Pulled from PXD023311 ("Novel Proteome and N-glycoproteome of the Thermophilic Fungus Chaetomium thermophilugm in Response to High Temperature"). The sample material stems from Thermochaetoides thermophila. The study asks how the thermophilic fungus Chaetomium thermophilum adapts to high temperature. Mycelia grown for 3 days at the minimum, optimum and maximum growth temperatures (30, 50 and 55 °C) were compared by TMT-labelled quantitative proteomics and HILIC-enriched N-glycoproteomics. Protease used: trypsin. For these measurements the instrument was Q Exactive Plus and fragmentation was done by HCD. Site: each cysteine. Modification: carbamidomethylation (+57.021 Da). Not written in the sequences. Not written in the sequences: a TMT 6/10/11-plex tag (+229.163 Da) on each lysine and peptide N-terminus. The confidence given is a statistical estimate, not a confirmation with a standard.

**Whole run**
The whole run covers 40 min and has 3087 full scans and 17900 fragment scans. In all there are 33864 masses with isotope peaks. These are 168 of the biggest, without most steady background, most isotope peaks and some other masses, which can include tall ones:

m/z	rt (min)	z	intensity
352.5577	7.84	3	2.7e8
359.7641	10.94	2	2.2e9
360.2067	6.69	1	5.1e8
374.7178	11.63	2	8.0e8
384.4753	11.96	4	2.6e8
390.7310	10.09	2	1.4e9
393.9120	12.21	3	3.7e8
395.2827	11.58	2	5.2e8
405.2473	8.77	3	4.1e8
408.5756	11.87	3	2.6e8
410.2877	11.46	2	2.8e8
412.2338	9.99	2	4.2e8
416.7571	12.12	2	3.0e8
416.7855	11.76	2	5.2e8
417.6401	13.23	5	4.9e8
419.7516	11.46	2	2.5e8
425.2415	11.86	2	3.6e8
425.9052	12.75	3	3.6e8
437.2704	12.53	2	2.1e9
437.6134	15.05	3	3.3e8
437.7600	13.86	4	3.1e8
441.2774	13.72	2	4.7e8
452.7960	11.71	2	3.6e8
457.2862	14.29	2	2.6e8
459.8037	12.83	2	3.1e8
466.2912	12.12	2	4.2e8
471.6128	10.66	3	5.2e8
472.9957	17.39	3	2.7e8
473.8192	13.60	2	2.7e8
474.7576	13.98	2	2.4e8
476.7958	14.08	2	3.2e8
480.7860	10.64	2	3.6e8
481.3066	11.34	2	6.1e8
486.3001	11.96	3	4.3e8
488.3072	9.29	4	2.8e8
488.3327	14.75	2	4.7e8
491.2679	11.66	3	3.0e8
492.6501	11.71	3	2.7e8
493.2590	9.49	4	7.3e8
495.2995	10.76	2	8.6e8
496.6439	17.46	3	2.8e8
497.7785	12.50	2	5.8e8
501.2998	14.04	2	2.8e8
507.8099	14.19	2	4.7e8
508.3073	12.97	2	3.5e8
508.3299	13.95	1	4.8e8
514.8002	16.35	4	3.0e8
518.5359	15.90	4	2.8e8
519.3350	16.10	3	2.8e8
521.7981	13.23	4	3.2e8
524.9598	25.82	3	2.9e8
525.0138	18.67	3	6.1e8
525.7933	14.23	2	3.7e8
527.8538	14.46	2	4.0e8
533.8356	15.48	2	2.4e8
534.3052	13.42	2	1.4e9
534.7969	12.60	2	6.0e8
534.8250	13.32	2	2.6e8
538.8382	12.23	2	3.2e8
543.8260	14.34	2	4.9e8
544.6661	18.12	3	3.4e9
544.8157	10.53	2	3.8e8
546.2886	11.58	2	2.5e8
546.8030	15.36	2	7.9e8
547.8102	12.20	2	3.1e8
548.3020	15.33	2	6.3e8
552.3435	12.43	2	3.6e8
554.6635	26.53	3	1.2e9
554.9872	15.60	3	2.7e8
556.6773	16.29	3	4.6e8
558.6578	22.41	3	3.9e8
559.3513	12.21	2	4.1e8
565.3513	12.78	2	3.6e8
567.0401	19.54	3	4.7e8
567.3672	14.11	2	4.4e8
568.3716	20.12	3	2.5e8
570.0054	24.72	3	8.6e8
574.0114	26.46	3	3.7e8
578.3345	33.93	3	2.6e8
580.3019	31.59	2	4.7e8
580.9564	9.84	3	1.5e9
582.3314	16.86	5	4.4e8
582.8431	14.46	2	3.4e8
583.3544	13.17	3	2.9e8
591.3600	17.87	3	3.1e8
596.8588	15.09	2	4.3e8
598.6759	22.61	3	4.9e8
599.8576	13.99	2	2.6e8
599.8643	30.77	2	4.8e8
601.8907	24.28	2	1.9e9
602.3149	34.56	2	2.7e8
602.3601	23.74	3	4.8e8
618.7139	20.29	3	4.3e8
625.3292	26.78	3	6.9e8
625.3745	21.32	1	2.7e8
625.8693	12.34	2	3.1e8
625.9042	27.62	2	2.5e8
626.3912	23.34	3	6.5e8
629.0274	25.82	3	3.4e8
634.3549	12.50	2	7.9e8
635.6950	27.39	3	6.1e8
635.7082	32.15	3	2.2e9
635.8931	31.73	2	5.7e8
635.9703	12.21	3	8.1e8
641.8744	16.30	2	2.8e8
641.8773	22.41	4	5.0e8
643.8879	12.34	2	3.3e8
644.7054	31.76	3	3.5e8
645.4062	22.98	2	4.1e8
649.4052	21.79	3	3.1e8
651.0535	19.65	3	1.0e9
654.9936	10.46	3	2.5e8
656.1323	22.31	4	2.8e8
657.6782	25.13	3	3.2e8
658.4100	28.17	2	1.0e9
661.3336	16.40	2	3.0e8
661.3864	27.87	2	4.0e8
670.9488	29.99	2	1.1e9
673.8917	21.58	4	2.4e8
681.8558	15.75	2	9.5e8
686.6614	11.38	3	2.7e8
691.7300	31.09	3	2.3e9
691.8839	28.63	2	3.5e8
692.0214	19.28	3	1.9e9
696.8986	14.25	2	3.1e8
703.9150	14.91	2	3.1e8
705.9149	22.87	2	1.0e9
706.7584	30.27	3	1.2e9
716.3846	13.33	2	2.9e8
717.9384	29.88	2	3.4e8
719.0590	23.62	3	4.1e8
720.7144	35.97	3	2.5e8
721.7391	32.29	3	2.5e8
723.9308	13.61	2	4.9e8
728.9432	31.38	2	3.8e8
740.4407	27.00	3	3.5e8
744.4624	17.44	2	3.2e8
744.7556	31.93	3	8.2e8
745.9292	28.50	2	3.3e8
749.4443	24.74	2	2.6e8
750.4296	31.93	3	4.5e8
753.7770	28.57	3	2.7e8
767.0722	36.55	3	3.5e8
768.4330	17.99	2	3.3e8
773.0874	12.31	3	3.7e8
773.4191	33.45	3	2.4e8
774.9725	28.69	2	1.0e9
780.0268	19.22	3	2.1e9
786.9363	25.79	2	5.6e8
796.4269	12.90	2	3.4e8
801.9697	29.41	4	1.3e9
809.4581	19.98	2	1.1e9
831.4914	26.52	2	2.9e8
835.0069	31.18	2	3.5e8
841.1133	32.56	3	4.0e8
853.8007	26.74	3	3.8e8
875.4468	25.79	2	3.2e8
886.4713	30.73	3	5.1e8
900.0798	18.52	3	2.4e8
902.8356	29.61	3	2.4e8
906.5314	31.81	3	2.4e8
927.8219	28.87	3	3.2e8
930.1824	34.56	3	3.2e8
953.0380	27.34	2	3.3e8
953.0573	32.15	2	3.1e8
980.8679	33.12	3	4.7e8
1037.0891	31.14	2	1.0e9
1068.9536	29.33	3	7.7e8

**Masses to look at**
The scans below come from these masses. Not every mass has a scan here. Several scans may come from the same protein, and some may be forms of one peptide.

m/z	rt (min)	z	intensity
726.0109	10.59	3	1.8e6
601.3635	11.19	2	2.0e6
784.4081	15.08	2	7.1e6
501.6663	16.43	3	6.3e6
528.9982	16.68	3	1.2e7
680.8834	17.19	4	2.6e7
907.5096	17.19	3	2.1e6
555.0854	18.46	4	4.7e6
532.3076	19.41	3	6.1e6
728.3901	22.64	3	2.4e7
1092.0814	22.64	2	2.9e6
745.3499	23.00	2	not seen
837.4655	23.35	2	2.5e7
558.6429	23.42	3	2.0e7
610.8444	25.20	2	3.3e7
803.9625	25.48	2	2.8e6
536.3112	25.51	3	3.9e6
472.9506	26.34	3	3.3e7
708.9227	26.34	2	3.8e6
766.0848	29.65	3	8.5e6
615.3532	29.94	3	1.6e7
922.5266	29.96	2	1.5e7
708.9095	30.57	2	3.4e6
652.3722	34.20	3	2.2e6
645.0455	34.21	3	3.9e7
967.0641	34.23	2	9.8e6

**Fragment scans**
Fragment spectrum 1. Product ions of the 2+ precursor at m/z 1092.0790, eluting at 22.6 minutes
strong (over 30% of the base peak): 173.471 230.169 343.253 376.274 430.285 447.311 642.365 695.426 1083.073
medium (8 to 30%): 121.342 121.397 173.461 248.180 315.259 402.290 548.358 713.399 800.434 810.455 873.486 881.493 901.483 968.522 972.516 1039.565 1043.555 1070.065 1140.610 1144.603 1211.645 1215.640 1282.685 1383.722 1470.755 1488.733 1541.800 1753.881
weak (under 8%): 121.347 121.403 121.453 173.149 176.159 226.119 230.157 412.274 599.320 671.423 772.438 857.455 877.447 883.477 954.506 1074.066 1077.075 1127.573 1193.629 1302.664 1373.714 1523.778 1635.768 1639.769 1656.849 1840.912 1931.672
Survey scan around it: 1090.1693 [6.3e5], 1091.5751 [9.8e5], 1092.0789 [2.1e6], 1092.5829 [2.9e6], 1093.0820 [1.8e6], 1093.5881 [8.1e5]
Proposed peptide: LSPDASTAATASADFTAK
Posterior probability: 99%
Close rivals: none
Peak identities:
- intact tag, 230.169
- a1, 315.259
- b1, 343.253
- y1, 376.274
- a2, 402.290
- b2-H2O, 412.274
- b2, 430.285
- y2, 447.311
- y3, 548.358
- b4, 642.365
- y4, 695.426
- b5, 713.399
- a6, 772.438
- b6, 800.434
- y5, 810.455
- a7, 873.486
- y16 2+, 877.447
- y6, 881.493
- b7-H2O, 883.477
- b7, 901.483
- b8-H2O, 954.506
- y7, 968.522
- b8, 972.516
- y8, 1039.565
- b9, 1043.555
- parent-H2O 2+, 1083.073
- y9, 1140.610
- b10, 1144.603
- y10-H2O, 1193.629
- y10, 1211.645
- b11, 1215.640
- y11, 1282.685
- b12, 1302.664
- b13, 1373.714
- y12, 1383.722
- y13, 1470.755
- b14, 1488.733
- y14-H2O, 1523.778
- y14, 1541.800
- y16, 1753.881
- y17, 1840.912

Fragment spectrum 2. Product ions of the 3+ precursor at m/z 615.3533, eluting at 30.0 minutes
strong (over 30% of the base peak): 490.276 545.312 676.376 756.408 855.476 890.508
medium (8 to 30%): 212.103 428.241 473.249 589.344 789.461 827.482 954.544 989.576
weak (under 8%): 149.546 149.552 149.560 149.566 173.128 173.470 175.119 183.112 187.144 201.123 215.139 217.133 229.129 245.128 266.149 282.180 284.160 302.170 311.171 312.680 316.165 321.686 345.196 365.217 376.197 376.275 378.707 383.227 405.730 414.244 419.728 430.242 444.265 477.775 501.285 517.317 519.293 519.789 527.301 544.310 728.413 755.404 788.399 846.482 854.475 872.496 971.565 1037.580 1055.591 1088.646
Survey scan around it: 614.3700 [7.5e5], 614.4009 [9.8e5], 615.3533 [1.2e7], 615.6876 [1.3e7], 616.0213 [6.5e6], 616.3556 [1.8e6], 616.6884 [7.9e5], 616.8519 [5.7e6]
Proposed peptide: DVTPNVVTLSVPFAR
Posterior probability: 99%
Close rivals: none
Peak identities:
- int VT-CO, 173.128
- y1, 175.119
- int VT-H2O, 183.112
- int TL-CO, 187.144
- int VT, 201.123
- int PN, 212.103
- int TL, 215.139
- int PF-CO, 217.133
- y2-NH3, 229.129
- int PF, 245.128
- int SVP-H2O, 266.149
- int SVP, 284.160
- int TLS, 302.170
- int PNV, 311.171
- int PFA, 316.165
- b1, 345.196
- y3-NH3, 376.197
- b2, 444.265
- y4-NH3, 473.249
- y4, 490.276
- a3, 517.317
- b3-H2O, 527.301
- b3, 545.312
- y5, 589.344
- y6, 676.376
- a5, 728.413
- b5, 756.408
- y7, 789.461
- a6, 827.482
- b6, 855.476
- y8-H2O, 872.496
- y8, 890.508
- b7, 954.544
- y9-H2O, 971.565
- y9, 989.576
- b8-H2O, 1037.580
- b8, 1055.591
- y10, 1088.646

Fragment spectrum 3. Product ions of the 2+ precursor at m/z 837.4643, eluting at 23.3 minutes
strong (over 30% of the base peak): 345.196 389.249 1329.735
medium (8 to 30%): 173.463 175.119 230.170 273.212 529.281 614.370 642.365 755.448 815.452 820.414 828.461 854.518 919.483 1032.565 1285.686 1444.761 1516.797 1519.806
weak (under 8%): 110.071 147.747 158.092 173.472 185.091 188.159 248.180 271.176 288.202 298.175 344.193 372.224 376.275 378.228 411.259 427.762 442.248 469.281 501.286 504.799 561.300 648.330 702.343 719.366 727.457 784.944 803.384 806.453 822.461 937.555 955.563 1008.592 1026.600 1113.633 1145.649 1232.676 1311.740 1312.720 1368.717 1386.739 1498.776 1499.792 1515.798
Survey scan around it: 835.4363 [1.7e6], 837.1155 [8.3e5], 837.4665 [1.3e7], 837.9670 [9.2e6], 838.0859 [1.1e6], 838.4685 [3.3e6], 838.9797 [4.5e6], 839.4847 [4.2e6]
Proposed peptide: DPSIIVTASGDTLR
Posterior probability: 99%
Close rivals: none
Peak identities:
- y1-NH3, 158.092
- y1, 175.119
- int PS, 185.091
- intact tag, 230.170
- y2-NH3, 271.176
- y2, 288.202
- int PSI, 298.175
- b1, 345.196
- y3-NH3, 372.224
- y3, 389.249
- int PSII, 411.259
- b2, 442.248
- a3, 501.286
- b3, 529.281
- y5, 561.300
- a4, 614.370
- b4, 642.365
- y6, 648.330
- y7-NH3, 702.343
- y7, 719.366
- a5, 727.457
- b5, 755.448
- y8-NH3, 803.384
- y8, 820.414
- parent-H2O 2+, 828.461
- b6, 854.518
- y9, 919.483
- b7-H2O, 937.555
- b7, 955.563
- b8-H2O, 1008.592
- b8, 1026.600
- y10, 1032.565
- b9, 1113.633
- y11, 1145.649
- y12, 1232.676
- b11, 1285.686
- y13, 1329.735
- b12-H2O, 1368.717
- b12, 1386.739

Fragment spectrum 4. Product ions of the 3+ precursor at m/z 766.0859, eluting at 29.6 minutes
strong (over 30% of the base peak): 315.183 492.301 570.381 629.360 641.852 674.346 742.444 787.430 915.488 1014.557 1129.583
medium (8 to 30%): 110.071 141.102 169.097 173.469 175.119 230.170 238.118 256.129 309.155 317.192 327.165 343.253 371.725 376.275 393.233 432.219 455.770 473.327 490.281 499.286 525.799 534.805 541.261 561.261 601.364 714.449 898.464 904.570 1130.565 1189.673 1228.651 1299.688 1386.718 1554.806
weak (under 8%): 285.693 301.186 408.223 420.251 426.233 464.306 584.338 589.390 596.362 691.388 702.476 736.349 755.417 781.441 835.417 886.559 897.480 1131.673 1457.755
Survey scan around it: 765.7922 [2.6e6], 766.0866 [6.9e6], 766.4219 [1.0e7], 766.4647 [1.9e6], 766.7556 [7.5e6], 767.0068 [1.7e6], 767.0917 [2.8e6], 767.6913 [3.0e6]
Proposed peptide: YVHLPASAVDVQLLEDAAR
Posterior probability: 99%
Close rivals: none
Peak identities:
- Imm-H, 110.071
- int PA-CO, 141.102
- int PA, 169.097
- y1, 175.119
- intact tag, 230.170
- int PAS-H2O, 238.118
- int PAS, 256.129
- b3 2+, 315.183
- y3, 317.192
- int PASA, 327.165
- b4 2+, 371.725
- b1, 393.233
- b5 2+, 420.251
- int PASAV, 426.233
- y4, 432.219
- b6 2+, 455.770
- a2, 464.306
- b7-H2O 2+, 490.281
- b2, 492.301
- b7 2+, 499.286
- b8-H2O 2+, 525.799
- b8 2+, 534.805
- int PASAVD, 541.261
- y5, 561.261
- b9 2+, 584.338
- a3, 601.364
- b3, 629.360
- b10 2+, 641.852
- y6, 674.346
- b11 2+, 691.388
- a4, 714.449
- b4, 742.444
- b12 2+, 755.417
- y7, 787.430
- y8-H2O, 897.480
- y8-NH3, 898.464
- y8, 915.488
- y9, 1014.557
- y10, 1129.583
- y11, 1228.651
- y12, 1299.688
- y13, 1386.718
- y14, 1457.755
- y15, 1554.806
Further peaks fit a co-eluting peptide: FVIITTPEPVGATAVPPK (3+, m/z 765.79): y1 376.275, y2 473.327, y3 570.381, b3 589.390, b4 702.476, b6 904.570

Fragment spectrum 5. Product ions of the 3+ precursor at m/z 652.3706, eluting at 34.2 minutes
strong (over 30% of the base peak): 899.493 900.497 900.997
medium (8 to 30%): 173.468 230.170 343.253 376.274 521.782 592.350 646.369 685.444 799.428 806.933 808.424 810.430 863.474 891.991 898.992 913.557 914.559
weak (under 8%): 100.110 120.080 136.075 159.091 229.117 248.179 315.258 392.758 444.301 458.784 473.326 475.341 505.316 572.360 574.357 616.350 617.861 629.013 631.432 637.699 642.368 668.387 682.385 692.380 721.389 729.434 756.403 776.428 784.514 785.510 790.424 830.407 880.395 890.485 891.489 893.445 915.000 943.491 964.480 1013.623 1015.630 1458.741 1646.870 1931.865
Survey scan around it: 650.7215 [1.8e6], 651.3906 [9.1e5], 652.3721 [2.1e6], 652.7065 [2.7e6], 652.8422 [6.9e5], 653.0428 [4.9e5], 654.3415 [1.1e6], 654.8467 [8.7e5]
Proposed peptide: no reliable match

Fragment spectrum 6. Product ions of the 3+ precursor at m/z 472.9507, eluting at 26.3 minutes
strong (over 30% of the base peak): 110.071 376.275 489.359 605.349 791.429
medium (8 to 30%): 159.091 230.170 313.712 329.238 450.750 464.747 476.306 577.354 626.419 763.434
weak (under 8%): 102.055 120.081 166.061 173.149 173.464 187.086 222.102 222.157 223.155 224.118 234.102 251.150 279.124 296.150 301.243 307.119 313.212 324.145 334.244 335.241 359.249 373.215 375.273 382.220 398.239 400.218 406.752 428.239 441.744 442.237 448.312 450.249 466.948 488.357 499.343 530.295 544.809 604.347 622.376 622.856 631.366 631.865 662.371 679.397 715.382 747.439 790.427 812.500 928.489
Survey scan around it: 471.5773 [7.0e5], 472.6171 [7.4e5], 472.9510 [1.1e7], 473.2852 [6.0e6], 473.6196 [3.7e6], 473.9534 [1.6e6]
Proposed peptide: VFEWHLK
Posterior probability: 99%
Close rivals: none
Peak identities:
- Imm-E, 102.055
- Imm-H, 110.071
- Imm-F, 120.081
- Imm-W, 159.091
- int HL-CO, 223.155
- intact tag, 230.170
- int HL, 251.150
- int WH-CO, 296.150
- a1, 301.243
- y3 2+, 313.712
- int WH, 324.145
- b1, 329.238
- y1-NH3, 359.249
- y1, 376.275
- y4-NH3 2+, 398.239
- y4 2+, 406.752
- a2, 448.312
- b5 2+, 464.747
- parent-H2O 3+, 466.948
- b2, 476.306
- y2, 489.359
- y6 2+, 544.809
- a3, 577.354
- b3, 605.349
- y3, 626.419
- a4, 763.434
- b4, 791.429
- y4, 812.500
- b5, 928.489

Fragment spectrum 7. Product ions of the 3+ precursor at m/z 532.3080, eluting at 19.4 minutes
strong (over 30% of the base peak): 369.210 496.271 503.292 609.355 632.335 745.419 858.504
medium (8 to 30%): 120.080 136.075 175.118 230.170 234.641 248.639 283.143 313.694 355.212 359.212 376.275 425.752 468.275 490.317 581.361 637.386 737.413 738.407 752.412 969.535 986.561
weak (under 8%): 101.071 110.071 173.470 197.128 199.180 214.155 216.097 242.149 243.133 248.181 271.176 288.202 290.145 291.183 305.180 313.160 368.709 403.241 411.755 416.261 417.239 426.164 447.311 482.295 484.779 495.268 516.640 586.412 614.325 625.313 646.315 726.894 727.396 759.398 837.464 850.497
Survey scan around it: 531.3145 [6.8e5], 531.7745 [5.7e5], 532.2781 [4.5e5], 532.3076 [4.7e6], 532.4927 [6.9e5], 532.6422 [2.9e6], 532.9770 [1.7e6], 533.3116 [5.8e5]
Proposed peptide: EHIQILESQLR
Posterior probability: 99%
Close rivals: none
Peak identities:
- Imm-Q, 101.071
- Imm-H, 110.071
- y1, 175.118
- int IQ-CO, 214.155
- int SQ, 216.097
- intact tag, 230.170
- int IQ, 242.149
- int LE, 243.133
- b2 2+, 248.639
- y2-NH3, 271.176
- y2, 288.202
- b3 2+, 305.180
- b1, 359.212
- b4 2+, 369.210
- y3, 416.261
- b5-NH3 2+, 417.239
- b5 2+, 425.752
- a2, 468.275
- b6 2+, 482.295
- y8-H2O 2+, 484.779
- b2, 496.271
- y4, 503.292
- a3, 581.361
- b3, 609.355
- y5-H2O, 614.325
- y5, 632.335
- b4, 737.413
- y6, 745.419
- b5, 850.497
- y7, 858.504
- y8-NH3, 969.535
- y8, 986.561

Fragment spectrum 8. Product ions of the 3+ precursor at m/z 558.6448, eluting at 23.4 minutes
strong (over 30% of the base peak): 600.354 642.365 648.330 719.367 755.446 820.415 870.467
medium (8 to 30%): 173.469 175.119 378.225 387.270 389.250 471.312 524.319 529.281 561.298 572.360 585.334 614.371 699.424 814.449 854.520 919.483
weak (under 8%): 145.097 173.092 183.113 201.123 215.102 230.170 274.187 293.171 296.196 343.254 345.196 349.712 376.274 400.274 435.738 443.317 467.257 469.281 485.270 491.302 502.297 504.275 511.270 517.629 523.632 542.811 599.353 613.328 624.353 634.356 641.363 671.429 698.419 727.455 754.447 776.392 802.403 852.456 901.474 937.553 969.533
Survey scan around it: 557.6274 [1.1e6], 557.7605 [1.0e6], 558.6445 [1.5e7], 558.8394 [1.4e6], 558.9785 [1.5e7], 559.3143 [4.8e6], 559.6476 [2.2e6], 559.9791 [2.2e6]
The same neutral mass as scan 3, in a different charge state and at about the same time. The peaks in common include scan 3's b6, y1, y3, y5, y6, y7, y8 and y9.
Proposed peptide: DPSIIVTASGDTLR
Posterior probability: 99%
Close rivals: none
Peak identities:
- int TA-CO, 145.097
- int TA, 173.092
- y1, 175.119
- int SI-H2O, 183.113
- int SI, 201.123
- intact tag, 230.170
- b1, 345.196
- y3, 389.250
- y4, 504.275
- b3-H2O, 511.270
- b3, 529.281
- y5, 561.298
- a4, 614.371
- b4-H2O, 624.353
- b4, 642.365
- y6, 648.330
- y7, 719.367
- a5, 727.455
- b5, 755.446
- y8-H2O, 802.403
- y8, 820.415
- b6, 854.520
- y9-H2O, 901.474
- y9, 919.483
- b7-H2O, 937.553

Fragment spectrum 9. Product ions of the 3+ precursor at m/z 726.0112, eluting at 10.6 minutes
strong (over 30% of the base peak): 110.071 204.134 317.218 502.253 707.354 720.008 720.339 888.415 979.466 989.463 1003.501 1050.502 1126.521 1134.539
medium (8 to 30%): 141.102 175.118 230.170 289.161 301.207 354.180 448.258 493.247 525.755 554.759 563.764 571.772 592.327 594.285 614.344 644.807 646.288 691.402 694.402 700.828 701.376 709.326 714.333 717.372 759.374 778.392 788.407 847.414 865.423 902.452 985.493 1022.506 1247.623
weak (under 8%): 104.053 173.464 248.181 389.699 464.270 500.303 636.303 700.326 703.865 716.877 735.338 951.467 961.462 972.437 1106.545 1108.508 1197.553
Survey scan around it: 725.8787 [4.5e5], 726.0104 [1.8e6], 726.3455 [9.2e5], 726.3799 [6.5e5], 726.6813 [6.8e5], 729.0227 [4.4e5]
Proposed peptide: AYQDASNAHTELNNENR
Posterior probability: 99%
Close rivals: none
Peak identities:
- Imm-H, 110.071
- y1, 175.118
- intact tag, 230.170
- y2, 289.161
- b1, 301.207
- b2, 464.270
- y9-H2O 2+, 554.759
- y9 2+, 563.764
- b3, 592.327
- b9 2+, 594.285
- b10 2+, 644.807
- y5, 646.288
- b11-H2O 2+, 700.326
- b11-H2O 2+ isotope, 700.828
- b4, 707.354
- b11 2+, 709.326
- parent-H2O 3+, 720.008
- parent-NH3 3+, 720.339
- y13 2+, 735.338
- y6, 759.374
- b5, 778.392
- b6-H2O, 847.414
- b6, 865.423
- y7, 888.415
- a7, 951.467
- b7-H2O, 961.462
- y8-NH3, 972.437
- b7, 979.466
- y8, 989.463
- a8, 1022.506
- b8, 1050.502
- y9-H2O, 1108.508
- y9, 1126.521
- y10, 1197.553

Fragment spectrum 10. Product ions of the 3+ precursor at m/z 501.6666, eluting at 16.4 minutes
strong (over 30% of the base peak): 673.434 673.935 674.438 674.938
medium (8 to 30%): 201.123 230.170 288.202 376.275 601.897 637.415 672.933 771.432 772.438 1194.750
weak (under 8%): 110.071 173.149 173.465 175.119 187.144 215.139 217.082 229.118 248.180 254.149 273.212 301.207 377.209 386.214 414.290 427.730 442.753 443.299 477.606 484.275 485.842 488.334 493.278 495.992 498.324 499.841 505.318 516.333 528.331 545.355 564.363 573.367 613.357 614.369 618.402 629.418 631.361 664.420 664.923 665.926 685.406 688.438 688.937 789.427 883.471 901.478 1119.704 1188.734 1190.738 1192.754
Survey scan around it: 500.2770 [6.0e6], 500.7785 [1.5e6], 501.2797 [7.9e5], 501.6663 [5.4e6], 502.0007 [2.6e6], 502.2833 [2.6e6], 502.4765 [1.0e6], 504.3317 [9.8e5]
Proposed peptide: ALNKLEK
Posterior probability: 90%
Close rivals: none
Peak identities:
- intact tag, 230.170
- a1, 273.212
- b1, 301.207
- y1, 376.275
- b2, 414.290
- b4 2+, 443.299
- y4 2+, 488.334
- parent-NH3 3+, 495.992
- b5 2+, 499.841
- y2, 505.318
- b3, 528.331
- y5 2+, 545.355
- b6 2+, 564.363
- y6 2+, 601.897
- y3, 618.402

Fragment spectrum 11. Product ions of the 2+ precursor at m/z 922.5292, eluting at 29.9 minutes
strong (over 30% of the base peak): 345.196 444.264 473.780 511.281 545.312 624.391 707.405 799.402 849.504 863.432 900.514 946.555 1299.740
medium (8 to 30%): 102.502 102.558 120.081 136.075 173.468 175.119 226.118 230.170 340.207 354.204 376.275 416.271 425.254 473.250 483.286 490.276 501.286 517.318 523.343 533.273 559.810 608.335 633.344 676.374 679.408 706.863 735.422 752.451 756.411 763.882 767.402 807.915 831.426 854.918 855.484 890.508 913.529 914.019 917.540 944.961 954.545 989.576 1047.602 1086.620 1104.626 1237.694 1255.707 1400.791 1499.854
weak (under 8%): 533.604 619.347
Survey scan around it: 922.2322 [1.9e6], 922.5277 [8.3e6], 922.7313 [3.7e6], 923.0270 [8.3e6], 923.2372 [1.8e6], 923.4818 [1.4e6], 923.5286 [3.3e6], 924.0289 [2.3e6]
Same neutral mass as scan 2, in a different charge state and at about the same time. Recurring here: that scan's b5, b6, b7, y1, y4, y6, y8 and y9.
Proposed peptide: DVTPNVVTLSVPFAR
Posterior probability: 99%
Close rivals: none
Peak identities:
- Imm-F, 120.081
- y1, 175.119
- intact tag, 230.170
- b1, 345.196
- a2, 416.271
- b2, 444.264
- y4-NH3, 473.250
- y4, 490.276
- a3, 517.318
- b3, 545.312
- y6, 676.374
- b5, 756.411
- b6, 855.484
- y8, 890.508
- parent-H2O 2+, 913.529
- parent-NH3 2+, 914.019
- b7, 954.545
- y9, 989.576
- b10-H2O, 1237.694
- b10, 1255.707
- y12, 1299.740
- y13, 1400.791
- y14, 1499.854

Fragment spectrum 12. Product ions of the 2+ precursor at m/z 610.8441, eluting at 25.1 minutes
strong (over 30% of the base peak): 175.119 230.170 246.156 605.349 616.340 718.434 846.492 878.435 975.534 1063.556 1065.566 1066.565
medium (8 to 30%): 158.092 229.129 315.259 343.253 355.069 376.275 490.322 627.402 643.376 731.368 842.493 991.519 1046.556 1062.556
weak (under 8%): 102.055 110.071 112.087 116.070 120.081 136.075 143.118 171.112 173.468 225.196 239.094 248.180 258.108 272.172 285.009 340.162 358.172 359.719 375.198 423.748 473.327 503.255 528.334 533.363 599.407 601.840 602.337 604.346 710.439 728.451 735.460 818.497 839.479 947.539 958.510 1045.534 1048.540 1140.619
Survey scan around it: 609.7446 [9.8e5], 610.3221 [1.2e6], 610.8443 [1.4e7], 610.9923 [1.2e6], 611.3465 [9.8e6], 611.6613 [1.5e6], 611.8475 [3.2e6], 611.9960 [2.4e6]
Proposed peptide: IFDLQEAR
Posterior probability: 99%
Close rivals: none
Peak identities:
- Imm-E, 102.055
- Imm-R-NH3, 112.087
- Imm-F, 120.081
- y1-NH3, 158.092
- y1, 175.119
- y2-NH3, 229.129
- intact tag, 230.170
- y2, 246.156
- int QE, 258.108
- a1, 315.259
- b1, 343.253
- y3-NH3, 358.172
- y3, 375.198
- b2, 490.322
- y4, 503.255
- parent-H2O 2+, 601.840
- parent-NH3 2+, 602.337
- b3, 605.349
- y5, 616.340
- b4, 718.434
- y6, 731.368
- a5, 818.497
- b5, 846.492
- y7, 878.435
- a6, 947.539
- b6-NH3, 958.510
- b6, 975.534

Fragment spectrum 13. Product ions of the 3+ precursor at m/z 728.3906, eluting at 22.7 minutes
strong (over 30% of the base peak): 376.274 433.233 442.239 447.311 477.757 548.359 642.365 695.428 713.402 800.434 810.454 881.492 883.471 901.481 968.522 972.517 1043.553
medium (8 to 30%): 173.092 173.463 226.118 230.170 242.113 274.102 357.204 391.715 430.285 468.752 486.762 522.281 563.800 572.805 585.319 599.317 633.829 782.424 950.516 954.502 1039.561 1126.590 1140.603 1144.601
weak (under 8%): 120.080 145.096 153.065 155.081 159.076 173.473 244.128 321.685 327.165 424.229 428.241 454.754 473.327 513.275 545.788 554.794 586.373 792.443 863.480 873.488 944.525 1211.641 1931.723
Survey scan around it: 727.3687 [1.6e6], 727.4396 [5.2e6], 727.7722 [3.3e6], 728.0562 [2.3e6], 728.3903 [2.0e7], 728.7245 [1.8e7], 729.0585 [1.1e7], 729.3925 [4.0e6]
The same neutral mass as scan 1, in a different charge state and at about the same time. Recurring here: that scan's y3, y4, y5, y6, y7, y8, y9 and y10.
Proposed peptide: LSPDASTAATASADFTAK
Posterior probability: 99%
Close rivals: none
Peak identities:
- Imm-F, 120.080
- int TA-CO, 145.096
- int TA-H2O, 155.081
- int AS, 159.076
- int TA, 173.092
- int TAA-H2O, 226.118
- intact tag, 230.170
- int TAA, 244.128
- int DAS, 274.102
- y1, 376.274
- b2, 430.285
- y2, 447.311
- y3, 548.359
- b4, 642.365
- y4, 695.428
- b5, 713.402
- b6-H2O, 782.424
- y5-H2O, 792.443
- b6, 800.434
- y5, 810.454
- y6-H2O, 863.480
- a7, 873.488
- y6, 881.492
- b7-H2O, 883.471
- b7, 901.481
- a8, 944.525
- y7-H2O, 950.516
- b8-H2O, 954.502
- y7, 968.522
- b8, 972.517
- y8, 1039.561
- b9, 1043.553
- b10-H2O, 1126.590
- y9, 1140.603
- b10, 1144.601
- y10, 1211.641

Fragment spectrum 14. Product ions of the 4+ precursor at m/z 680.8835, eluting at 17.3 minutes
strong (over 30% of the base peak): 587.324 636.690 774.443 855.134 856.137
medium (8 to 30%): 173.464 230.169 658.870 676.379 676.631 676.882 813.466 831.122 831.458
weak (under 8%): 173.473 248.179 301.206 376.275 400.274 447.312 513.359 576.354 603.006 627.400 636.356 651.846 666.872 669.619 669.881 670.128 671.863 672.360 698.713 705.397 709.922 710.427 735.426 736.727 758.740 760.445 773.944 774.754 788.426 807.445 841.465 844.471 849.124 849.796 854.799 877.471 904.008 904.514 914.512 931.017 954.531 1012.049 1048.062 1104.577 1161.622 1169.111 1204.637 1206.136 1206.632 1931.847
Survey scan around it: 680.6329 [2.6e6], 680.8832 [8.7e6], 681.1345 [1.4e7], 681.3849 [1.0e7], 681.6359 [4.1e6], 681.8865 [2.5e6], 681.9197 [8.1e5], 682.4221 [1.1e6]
Proposed peptide: AVINADTFKEPSQREEAK
Posterior probability: 99%
Close rivals: none
Peak identities:
- intact tag, 230.169
- b1, 301.206
- y1, 376.275
- b2, 400.274
- y2, 447.312
- b3, 513.359
- y3, 576.354
- y8 2+, 587.324
- y11 3+, 603.006
- b4, 627.400
- y12 3+, 636.690
- y9 2+, 651.846
- parent-H2O 4+, 676.379
- parent-NH3 4+, 676.631
- parent-NH3 4+ isotope, 676.882
- y14 3+, 698.713
- y4, 705.397
- b9 2+, 709.922
- b9 2+ isotope, 710.427
- int TFKE, 735.426
- y15 3+, 736.727
- b16 3+, 758.740
- b10 2+, 774.443
- y17 3+, 807.445
- b6, 813.466
- y5-NH3, 844.471
- y11 2+, 904.008
- y11 2+ isotope, 904.514
- b7, 914.512
- y12 2+, 954.531
- y13 2+, 1012.049
- y15 2+, 1104.577

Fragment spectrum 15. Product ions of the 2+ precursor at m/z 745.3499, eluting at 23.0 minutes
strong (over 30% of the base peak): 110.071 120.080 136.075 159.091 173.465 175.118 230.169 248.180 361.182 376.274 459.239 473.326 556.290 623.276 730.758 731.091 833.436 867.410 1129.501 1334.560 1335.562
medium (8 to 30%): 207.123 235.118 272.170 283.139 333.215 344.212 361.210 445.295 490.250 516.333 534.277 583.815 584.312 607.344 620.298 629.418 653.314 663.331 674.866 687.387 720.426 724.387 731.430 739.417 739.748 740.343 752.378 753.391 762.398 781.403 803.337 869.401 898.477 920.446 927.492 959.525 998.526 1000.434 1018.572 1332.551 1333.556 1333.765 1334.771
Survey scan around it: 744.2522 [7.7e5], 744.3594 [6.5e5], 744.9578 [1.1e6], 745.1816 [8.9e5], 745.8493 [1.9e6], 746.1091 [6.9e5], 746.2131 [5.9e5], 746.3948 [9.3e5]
Proposed peptide: MEYVDFDGER
Posterior probability: 90%
Close rivals: none
Peak identities:
- Imm-F, 120.080
- Imm-Y, 136.075
- y1, 175.118
- intact tag, 230.169
- a1, 333.215
- y3, 361.182
- b1, 361.210
- b2, 490.250
- y5, 623.276
- b3, 653.314
- a4, 724.387
- b4, 752.378
- b5, 867.410
- y8, 1000.434
- b7, 1129.501

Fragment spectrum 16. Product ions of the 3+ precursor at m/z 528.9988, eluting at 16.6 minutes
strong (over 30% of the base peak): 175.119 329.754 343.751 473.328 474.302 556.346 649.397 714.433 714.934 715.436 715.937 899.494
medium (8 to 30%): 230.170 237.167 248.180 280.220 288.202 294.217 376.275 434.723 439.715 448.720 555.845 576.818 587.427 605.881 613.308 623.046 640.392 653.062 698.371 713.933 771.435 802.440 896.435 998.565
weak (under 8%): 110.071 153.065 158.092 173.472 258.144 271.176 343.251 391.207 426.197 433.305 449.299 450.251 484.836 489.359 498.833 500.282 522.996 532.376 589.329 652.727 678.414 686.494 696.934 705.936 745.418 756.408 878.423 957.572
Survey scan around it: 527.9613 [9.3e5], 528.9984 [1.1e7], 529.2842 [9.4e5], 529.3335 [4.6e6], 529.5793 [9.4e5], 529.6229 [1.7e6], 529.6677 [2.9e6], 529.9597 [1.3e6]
Proposed peptide: KVPGGVDVSIR
Posterior probability: 99%
Close rivals: none
Peak identities:
- y1-NH3, 158.092
- y1, 175.119
- intact tag, 230.170
- y2-NH3, 271.176
- y2, 288.202
- b1 2+, 294.217
- b2 2+, 343.751
- int PGGVD, 426.197
- b5 2+, 449.299
- y9 2+, 450.251
- y4, 474.302
- b6 2+, 498.833
- parent-H2O 3+, 522.996
- b7 2+, 556.346
- b1, 587.427
- y5, 589.329
- b8 2+, 605.881
- b9-H2O 2+, 640.392
- b9 2+, 649.397
- b2, 686.494
- b10-H2O 2+, 696.934
- b10 2+, 705.936
- y7, 745.418
- y8, 802.440
- y9, 899.494
- y10, 998.565

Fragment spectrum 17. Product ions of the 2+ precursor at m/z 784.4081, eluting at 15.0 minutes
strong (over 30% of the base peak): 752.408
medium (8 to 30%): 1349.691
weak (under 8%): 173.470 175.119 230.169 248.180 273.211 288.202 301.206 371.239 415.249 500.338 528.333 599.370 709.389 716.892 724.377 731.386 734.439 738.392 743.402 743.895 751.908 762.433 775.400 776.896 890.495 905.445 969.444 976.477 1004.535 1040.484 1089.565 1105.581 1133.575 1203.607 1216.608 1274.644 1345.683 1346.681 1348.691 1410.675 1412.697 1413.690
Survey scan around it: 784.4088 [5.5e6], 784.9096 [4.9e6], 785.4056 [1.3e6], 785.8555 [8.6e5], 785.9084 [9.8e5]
Proposed peptide: ANIAYQNEM[+15.9949]IR
Posterior probability: 99%
Close rivals: none
Peak identities:
- y1, 175.119
- intact tag, 230.169
- a1, 273.211
- y2, 288.202
- b1, 301.206
- y3-CH4SO, 371.239
- b2, 415.249
- a3, 500.338
- b3, 528.333
- b4, 599.370
- a5, 734.439
- parent-CH4SO 2+, 752.408
- b5, 762.433
- parent-H2O 2+, 775.400
- b6, 890.495
- y7-CH4SO, 905.445
- y7, 969.444
- y8-CH4SO, 976.477
- b7, 1004.535
- y8, 1040.484
- y9-CH4SO, 1089.565
- a8, 1105.581
- b8, 1133.575
- y10-CH4SO, 1203.607
- b9-CH4SO, 1216.608

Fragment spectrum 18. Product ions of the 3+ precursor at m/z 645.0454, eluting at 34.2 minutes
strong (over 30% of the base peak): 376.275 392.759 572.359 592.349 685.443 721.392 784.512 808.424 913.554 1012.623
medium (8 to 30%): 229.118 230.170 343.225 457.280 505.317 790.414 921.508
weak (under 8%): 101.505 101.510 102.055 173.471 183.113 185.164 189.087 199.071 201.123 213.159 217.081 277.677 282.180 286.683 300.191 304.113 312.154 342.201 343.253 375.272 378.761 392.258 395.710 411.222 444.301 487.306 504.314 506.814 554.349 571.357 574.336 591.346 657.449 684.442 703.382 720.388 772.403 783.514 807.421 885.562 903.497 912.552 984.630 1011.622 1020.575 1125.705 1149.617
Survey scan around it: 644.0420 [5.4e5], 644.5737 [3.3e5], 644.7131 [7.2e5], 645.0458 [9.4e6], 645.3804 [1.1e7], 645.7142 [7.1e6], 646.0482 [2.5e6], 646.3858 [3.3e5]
Proposed peptide: ITQIVEVISESEK
Posterior probability: 99%
Close rivals: none
Peak identities:
- Imm-E, 102.055
- int IS-H2O, 183.113
- int IV-CO, 185.164
- int SE-CO, 189.087
- int SE-H2O, 199.071
- int IS, 201.123
- int IV, 213.159
- int SE, 217.081
- int VE, 229.118
- intact tag, 230.170
- int VIS-H2O, 282.180
- int VIS, 300.191
- int SES, 304.113
- int IVE, 342.201
- b1, 343.253
- y1, 376.275
- y5-H2O 2+, 395.710
- b2, 444.301
- y2-H2O, 487.306
- y2, 505.317
- b3-H2O, 554.349
- b3, 572.359
- y3-H2O, 574.336
- y3, 592.349
- a4, 657.449
- b4, 685.443
- y4-H2O, 703.382
- y4, 721.392
- b5, 784.512
- y5-H2O, 790.414
- y5, 808.424
- a6, 885.562
- y6-H2O, 903.497
- b6, 913.554
- y6, 921.508
- a7, 984.630
- b7, 1012.623
- y7, 1020.575
- b8, 1125.705
- y8, 1149.617

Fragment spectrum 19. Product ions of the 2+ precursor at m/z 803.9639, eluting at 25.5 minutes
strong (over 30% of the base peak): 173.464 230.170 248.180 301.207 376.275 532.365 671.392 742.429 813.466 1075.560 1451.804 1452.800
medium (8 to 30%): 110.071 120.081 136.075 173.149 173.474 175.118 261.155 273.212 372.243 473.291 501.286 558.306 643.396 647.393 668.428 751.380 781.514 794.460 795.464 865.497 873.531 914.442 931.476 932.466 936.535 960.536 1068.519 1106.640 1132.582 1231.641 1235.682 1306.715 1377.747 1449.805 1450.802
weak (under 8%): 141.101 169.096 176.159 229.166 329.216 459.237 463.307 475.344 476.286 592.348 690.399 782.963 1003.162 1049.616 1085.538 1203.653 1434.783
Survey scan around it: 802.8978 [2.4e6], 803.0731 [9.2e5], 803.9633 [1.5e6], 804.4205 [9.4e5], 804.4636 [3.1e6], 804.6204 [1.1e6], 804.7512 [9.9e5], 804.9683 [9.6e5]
Proposed peptide: AAEGLAAFDGVK
Posterior probability: 99%
Close rivals: none
Peak identities:
- Imm-F, 120.081
- intact tag, 230.170
- a1, 273.212
- b1, 301.207
- b2, 372.243
- y1, 376.275
- a3, 473.291
- y2, 475.344
- b3, 501.286
- y3, 532.365
- b4, 558.306
- a5, 643.396
- y4, 647.393
- b5, 671.392
- b6, 742.429
- y5, 794.460
- b7, 813.466
- y6, 865.497
- y7, 936.535
- b8, 960.536
- y8, 1049.616
- b9, 1075.560
- y9, 1106.640
- b10, 1132.582
- a11, 1203.653
- b11, 1231.641
- y10, 1235.682
- y11, 1306.715

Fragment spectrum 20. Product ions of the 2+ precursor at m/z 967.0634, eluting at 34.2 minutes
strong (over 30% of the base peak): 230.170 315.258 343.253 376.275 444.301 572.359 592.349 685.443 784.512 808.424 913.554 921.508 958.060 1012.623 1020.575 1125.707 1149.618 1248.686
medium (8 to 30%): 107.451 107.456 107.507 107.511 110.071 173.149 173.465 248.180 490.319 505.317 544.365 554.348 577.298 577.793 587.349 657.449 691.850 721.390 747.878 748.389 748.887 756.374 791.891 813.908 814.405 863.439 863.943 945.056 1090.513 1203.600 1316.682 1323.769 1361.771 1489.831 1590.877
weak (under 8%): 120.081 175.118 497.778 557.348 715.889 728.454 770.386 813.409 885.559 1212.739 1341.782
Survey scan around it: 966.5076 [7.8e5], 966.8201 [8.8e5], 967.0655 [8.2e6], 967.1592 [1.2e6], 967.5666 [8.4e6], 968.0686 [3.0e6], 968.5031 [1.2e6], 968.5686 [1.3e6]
The same neutral mass as scan 18, at another charge and at about the same time. Shared peaks include scan 18's y1, y2, y3, y4, y5, y6, y7 and y8.
Proposed peptide: ITQIVEVISESEK
Posterior probability: 99%
Close rivals: none
Peak identities:
- intact tag, 230.170
- a1, 315.258
- b1, 343.253
- y1, 376.275
- b2, 444.301
- y2, 505.317
- a3, 544.365
- b3-H2O, 554.348
- b3, 572.359
- y3, 592.349
- a4, 657.449
- b4, 685.443
- y4, 721.390
- b5, 784.512
- y5, 808.424
- a6, 885.559
- b6, 913.554
- y6, 921.508
- parent-H2O 2+, 958.060
- b7, 1012.623
- y7, 1020.575
- b8, 1125.707
- y8, 1149.618
- b9, 1212.739
- y9, 1248.686
- b10-H2O, 1323.769
- b10, 1341.782
- y10, 1361.771
- y11, 1489.831
- y12, 1590.877

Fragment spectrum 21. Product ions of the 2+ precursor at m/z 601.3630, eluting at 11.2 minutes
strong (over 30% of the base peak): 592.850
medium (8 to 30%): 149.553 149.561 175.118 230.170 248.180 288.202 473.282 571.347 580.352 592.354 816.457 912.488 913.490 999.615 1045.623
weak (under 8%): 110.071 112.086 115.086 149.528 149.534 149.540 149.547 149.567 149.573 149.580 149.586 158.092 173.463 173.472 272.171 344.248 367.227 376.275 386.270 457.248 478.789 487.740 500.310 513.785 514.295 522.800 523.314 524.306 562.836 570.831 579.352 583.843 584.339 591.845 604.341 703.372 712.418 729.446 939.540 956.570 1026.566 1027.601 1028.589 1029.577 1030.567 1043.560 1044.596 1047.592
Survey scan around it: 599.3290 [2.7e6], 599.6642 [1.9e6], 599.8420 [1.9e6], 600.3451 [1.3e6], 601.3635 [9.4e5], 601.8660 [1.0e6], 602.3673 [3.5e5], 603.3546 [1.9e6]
Proposed peptide: RLTELNAR
Posterior probability: 90%
Close rivals: none
Peak identities:
- Imm-R-NH3, 112.086
- y1-NH3, 158.092
- y1, 175.118
- intact tag, 230.170
- b1, 386.270
- y4, 473.282
- b6 2+, 478.789
- parent-H2O 2+, 592.354
- parent-NH3 2+, 592.850
- y6, 703.372
- b4-NH3, 712.418
- b4, 729.446
- y7, 816.457
- b6-NH3, 939.540
- b6, 956.570
- a7, 999.615
- b7, 1027.601

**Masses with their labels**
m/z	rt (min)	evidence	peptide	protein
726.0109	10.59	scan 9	AYQDASNAHTELNNENR	Chromo domain-containing protein (G0S7J6)
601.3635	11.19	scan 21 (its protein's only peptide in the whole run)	RLTELNAR	Guanine nucleotide-binding protein subunit gamma (G0SHB0) (rests on one peptide)
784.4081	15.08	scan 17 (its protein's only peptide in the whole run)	ANIAYQNEM[+15.9949]IR	Eukaryotic translation initiation factor 3 subunit H (G0S4M8) (rests on one peptide)
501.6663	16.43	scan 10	ALNKLEK	Uncharacterized protein (G0S2C7)
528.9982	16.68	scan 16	KVPGGVDVSIR	Uncharacterized protein (G0S2C7)
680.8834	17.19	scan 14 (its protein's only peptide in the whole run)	AVINADTFKEPSQREEAK	60S ribosomal protein L27 (G0RZE9) (rests on one peptide)
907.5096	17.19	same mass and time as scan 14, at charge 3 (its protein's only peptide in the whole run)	AVINADTFKEPSQREEAK	60S ribosomal protein L27 (G0RZE9) (rests on one peptide)
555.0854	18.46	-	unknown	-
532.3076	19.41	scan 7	EHIQILESQLR	Chromo domain-containing protein (G0S7J6)
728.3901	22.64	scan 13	LSPDASTAATASADFTAK	Serine-threonine kinase receptor-associated protein (G0RZS7)
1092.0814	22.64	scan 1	LSPDASTAATASADFTAK	Serine-threonine kinase receptor-associated protein (G0RZS7)
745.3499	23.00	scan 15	MEYVDFDGER	AAA+ ATPase domain-containing protein (G0SI18)
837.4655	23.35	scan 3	DPSIIVTASGDTLR	Serine-threonine kinase receptor-associated protein (G0RZS7)
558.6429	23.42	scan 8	DPSIIVTASGDTLR	Serine-threonine kinase receptor-associated protein (G0RZS7)
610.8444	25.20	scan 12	IFDLQEAR	Serine-threonine kinase receptor-associated protein (G0RZS7)
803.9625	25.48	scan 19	AAEGLAAFDGVK	AAA+ ATPase domain-containing protein (G0SI18)
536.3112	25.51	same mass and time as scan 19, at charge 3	AAEGLAAFDGVK	AAA+ ATPase domain-containing protein (G0SI18)
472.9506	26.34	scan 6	VFEWHLK	Metallo-beta-lactamase domain-containing protein (G0S1D5)
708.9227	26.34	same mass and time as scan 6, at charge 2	VFEWHLK	Metallo-beta-lactamase domain-containing protein (G0S1D5)
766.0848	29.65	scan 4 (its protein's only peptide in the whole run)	YVHLPASAVDVQLLEDAAR	LSM complex subunit LSm2 (G0RZN3) (rests on one peptide)
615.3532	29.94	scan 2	DVTPNVVTLSVPFAR	Metallo-beta-lactamase domain-containing protein (G0S1D5)
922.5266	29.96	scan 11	DVTPNVVTLSVPFAR	Metallo-beta-lactamase domain-containing protein (G0S1D5)
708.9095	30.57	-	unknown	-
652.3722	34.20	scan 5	unknown	-
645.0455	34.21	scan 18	ITQIVEVISESEK	DBP2
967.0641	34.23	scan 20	ITQIVEVISESEK	DBP2

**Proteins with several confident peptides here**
- Scans 1, 3, 8, 12 and 13: 3 peptides of Serine-threonine kinase receptor-associated protein (CTHT_0004040, G0RZS7, Chaetomium thermophilum). These scans cover residues 72-89, 132-139 and 181-194 of its 354 residues.
- Scans 2, 6 and 11: 2 peptides of Metallo-beta-lactamase domain-containing protein (CTHT_0013210, G0S1D5, Chaetomium thermophilum). These scans cover residues 18-32 and 273-279 of its 287 residues.
- Scans 7 and 9: 2 peptides of Chromo domain-containing protein (CTHT_0028380, G0S7J6, Chaetomium thermophilum). These scans cover residues 1034-1044 and 1151-1167 of its 1322 residues.
- Scans 10 and 16: 2 peptides of Uncharacterized protein (CTHT_0016770, G0S2C7, Chaetomium thermophilum). These scans cover residues 167-173 and 460-470 of its 478 residues.
- Scans 15 and 19: 2 peptides of AAA+ ATPase domain-containing protein (CTHT_0074170, G0SI18, Chaetomium thermophilum). These scans cover residues 467-476 and 871-882 of its 927 residues.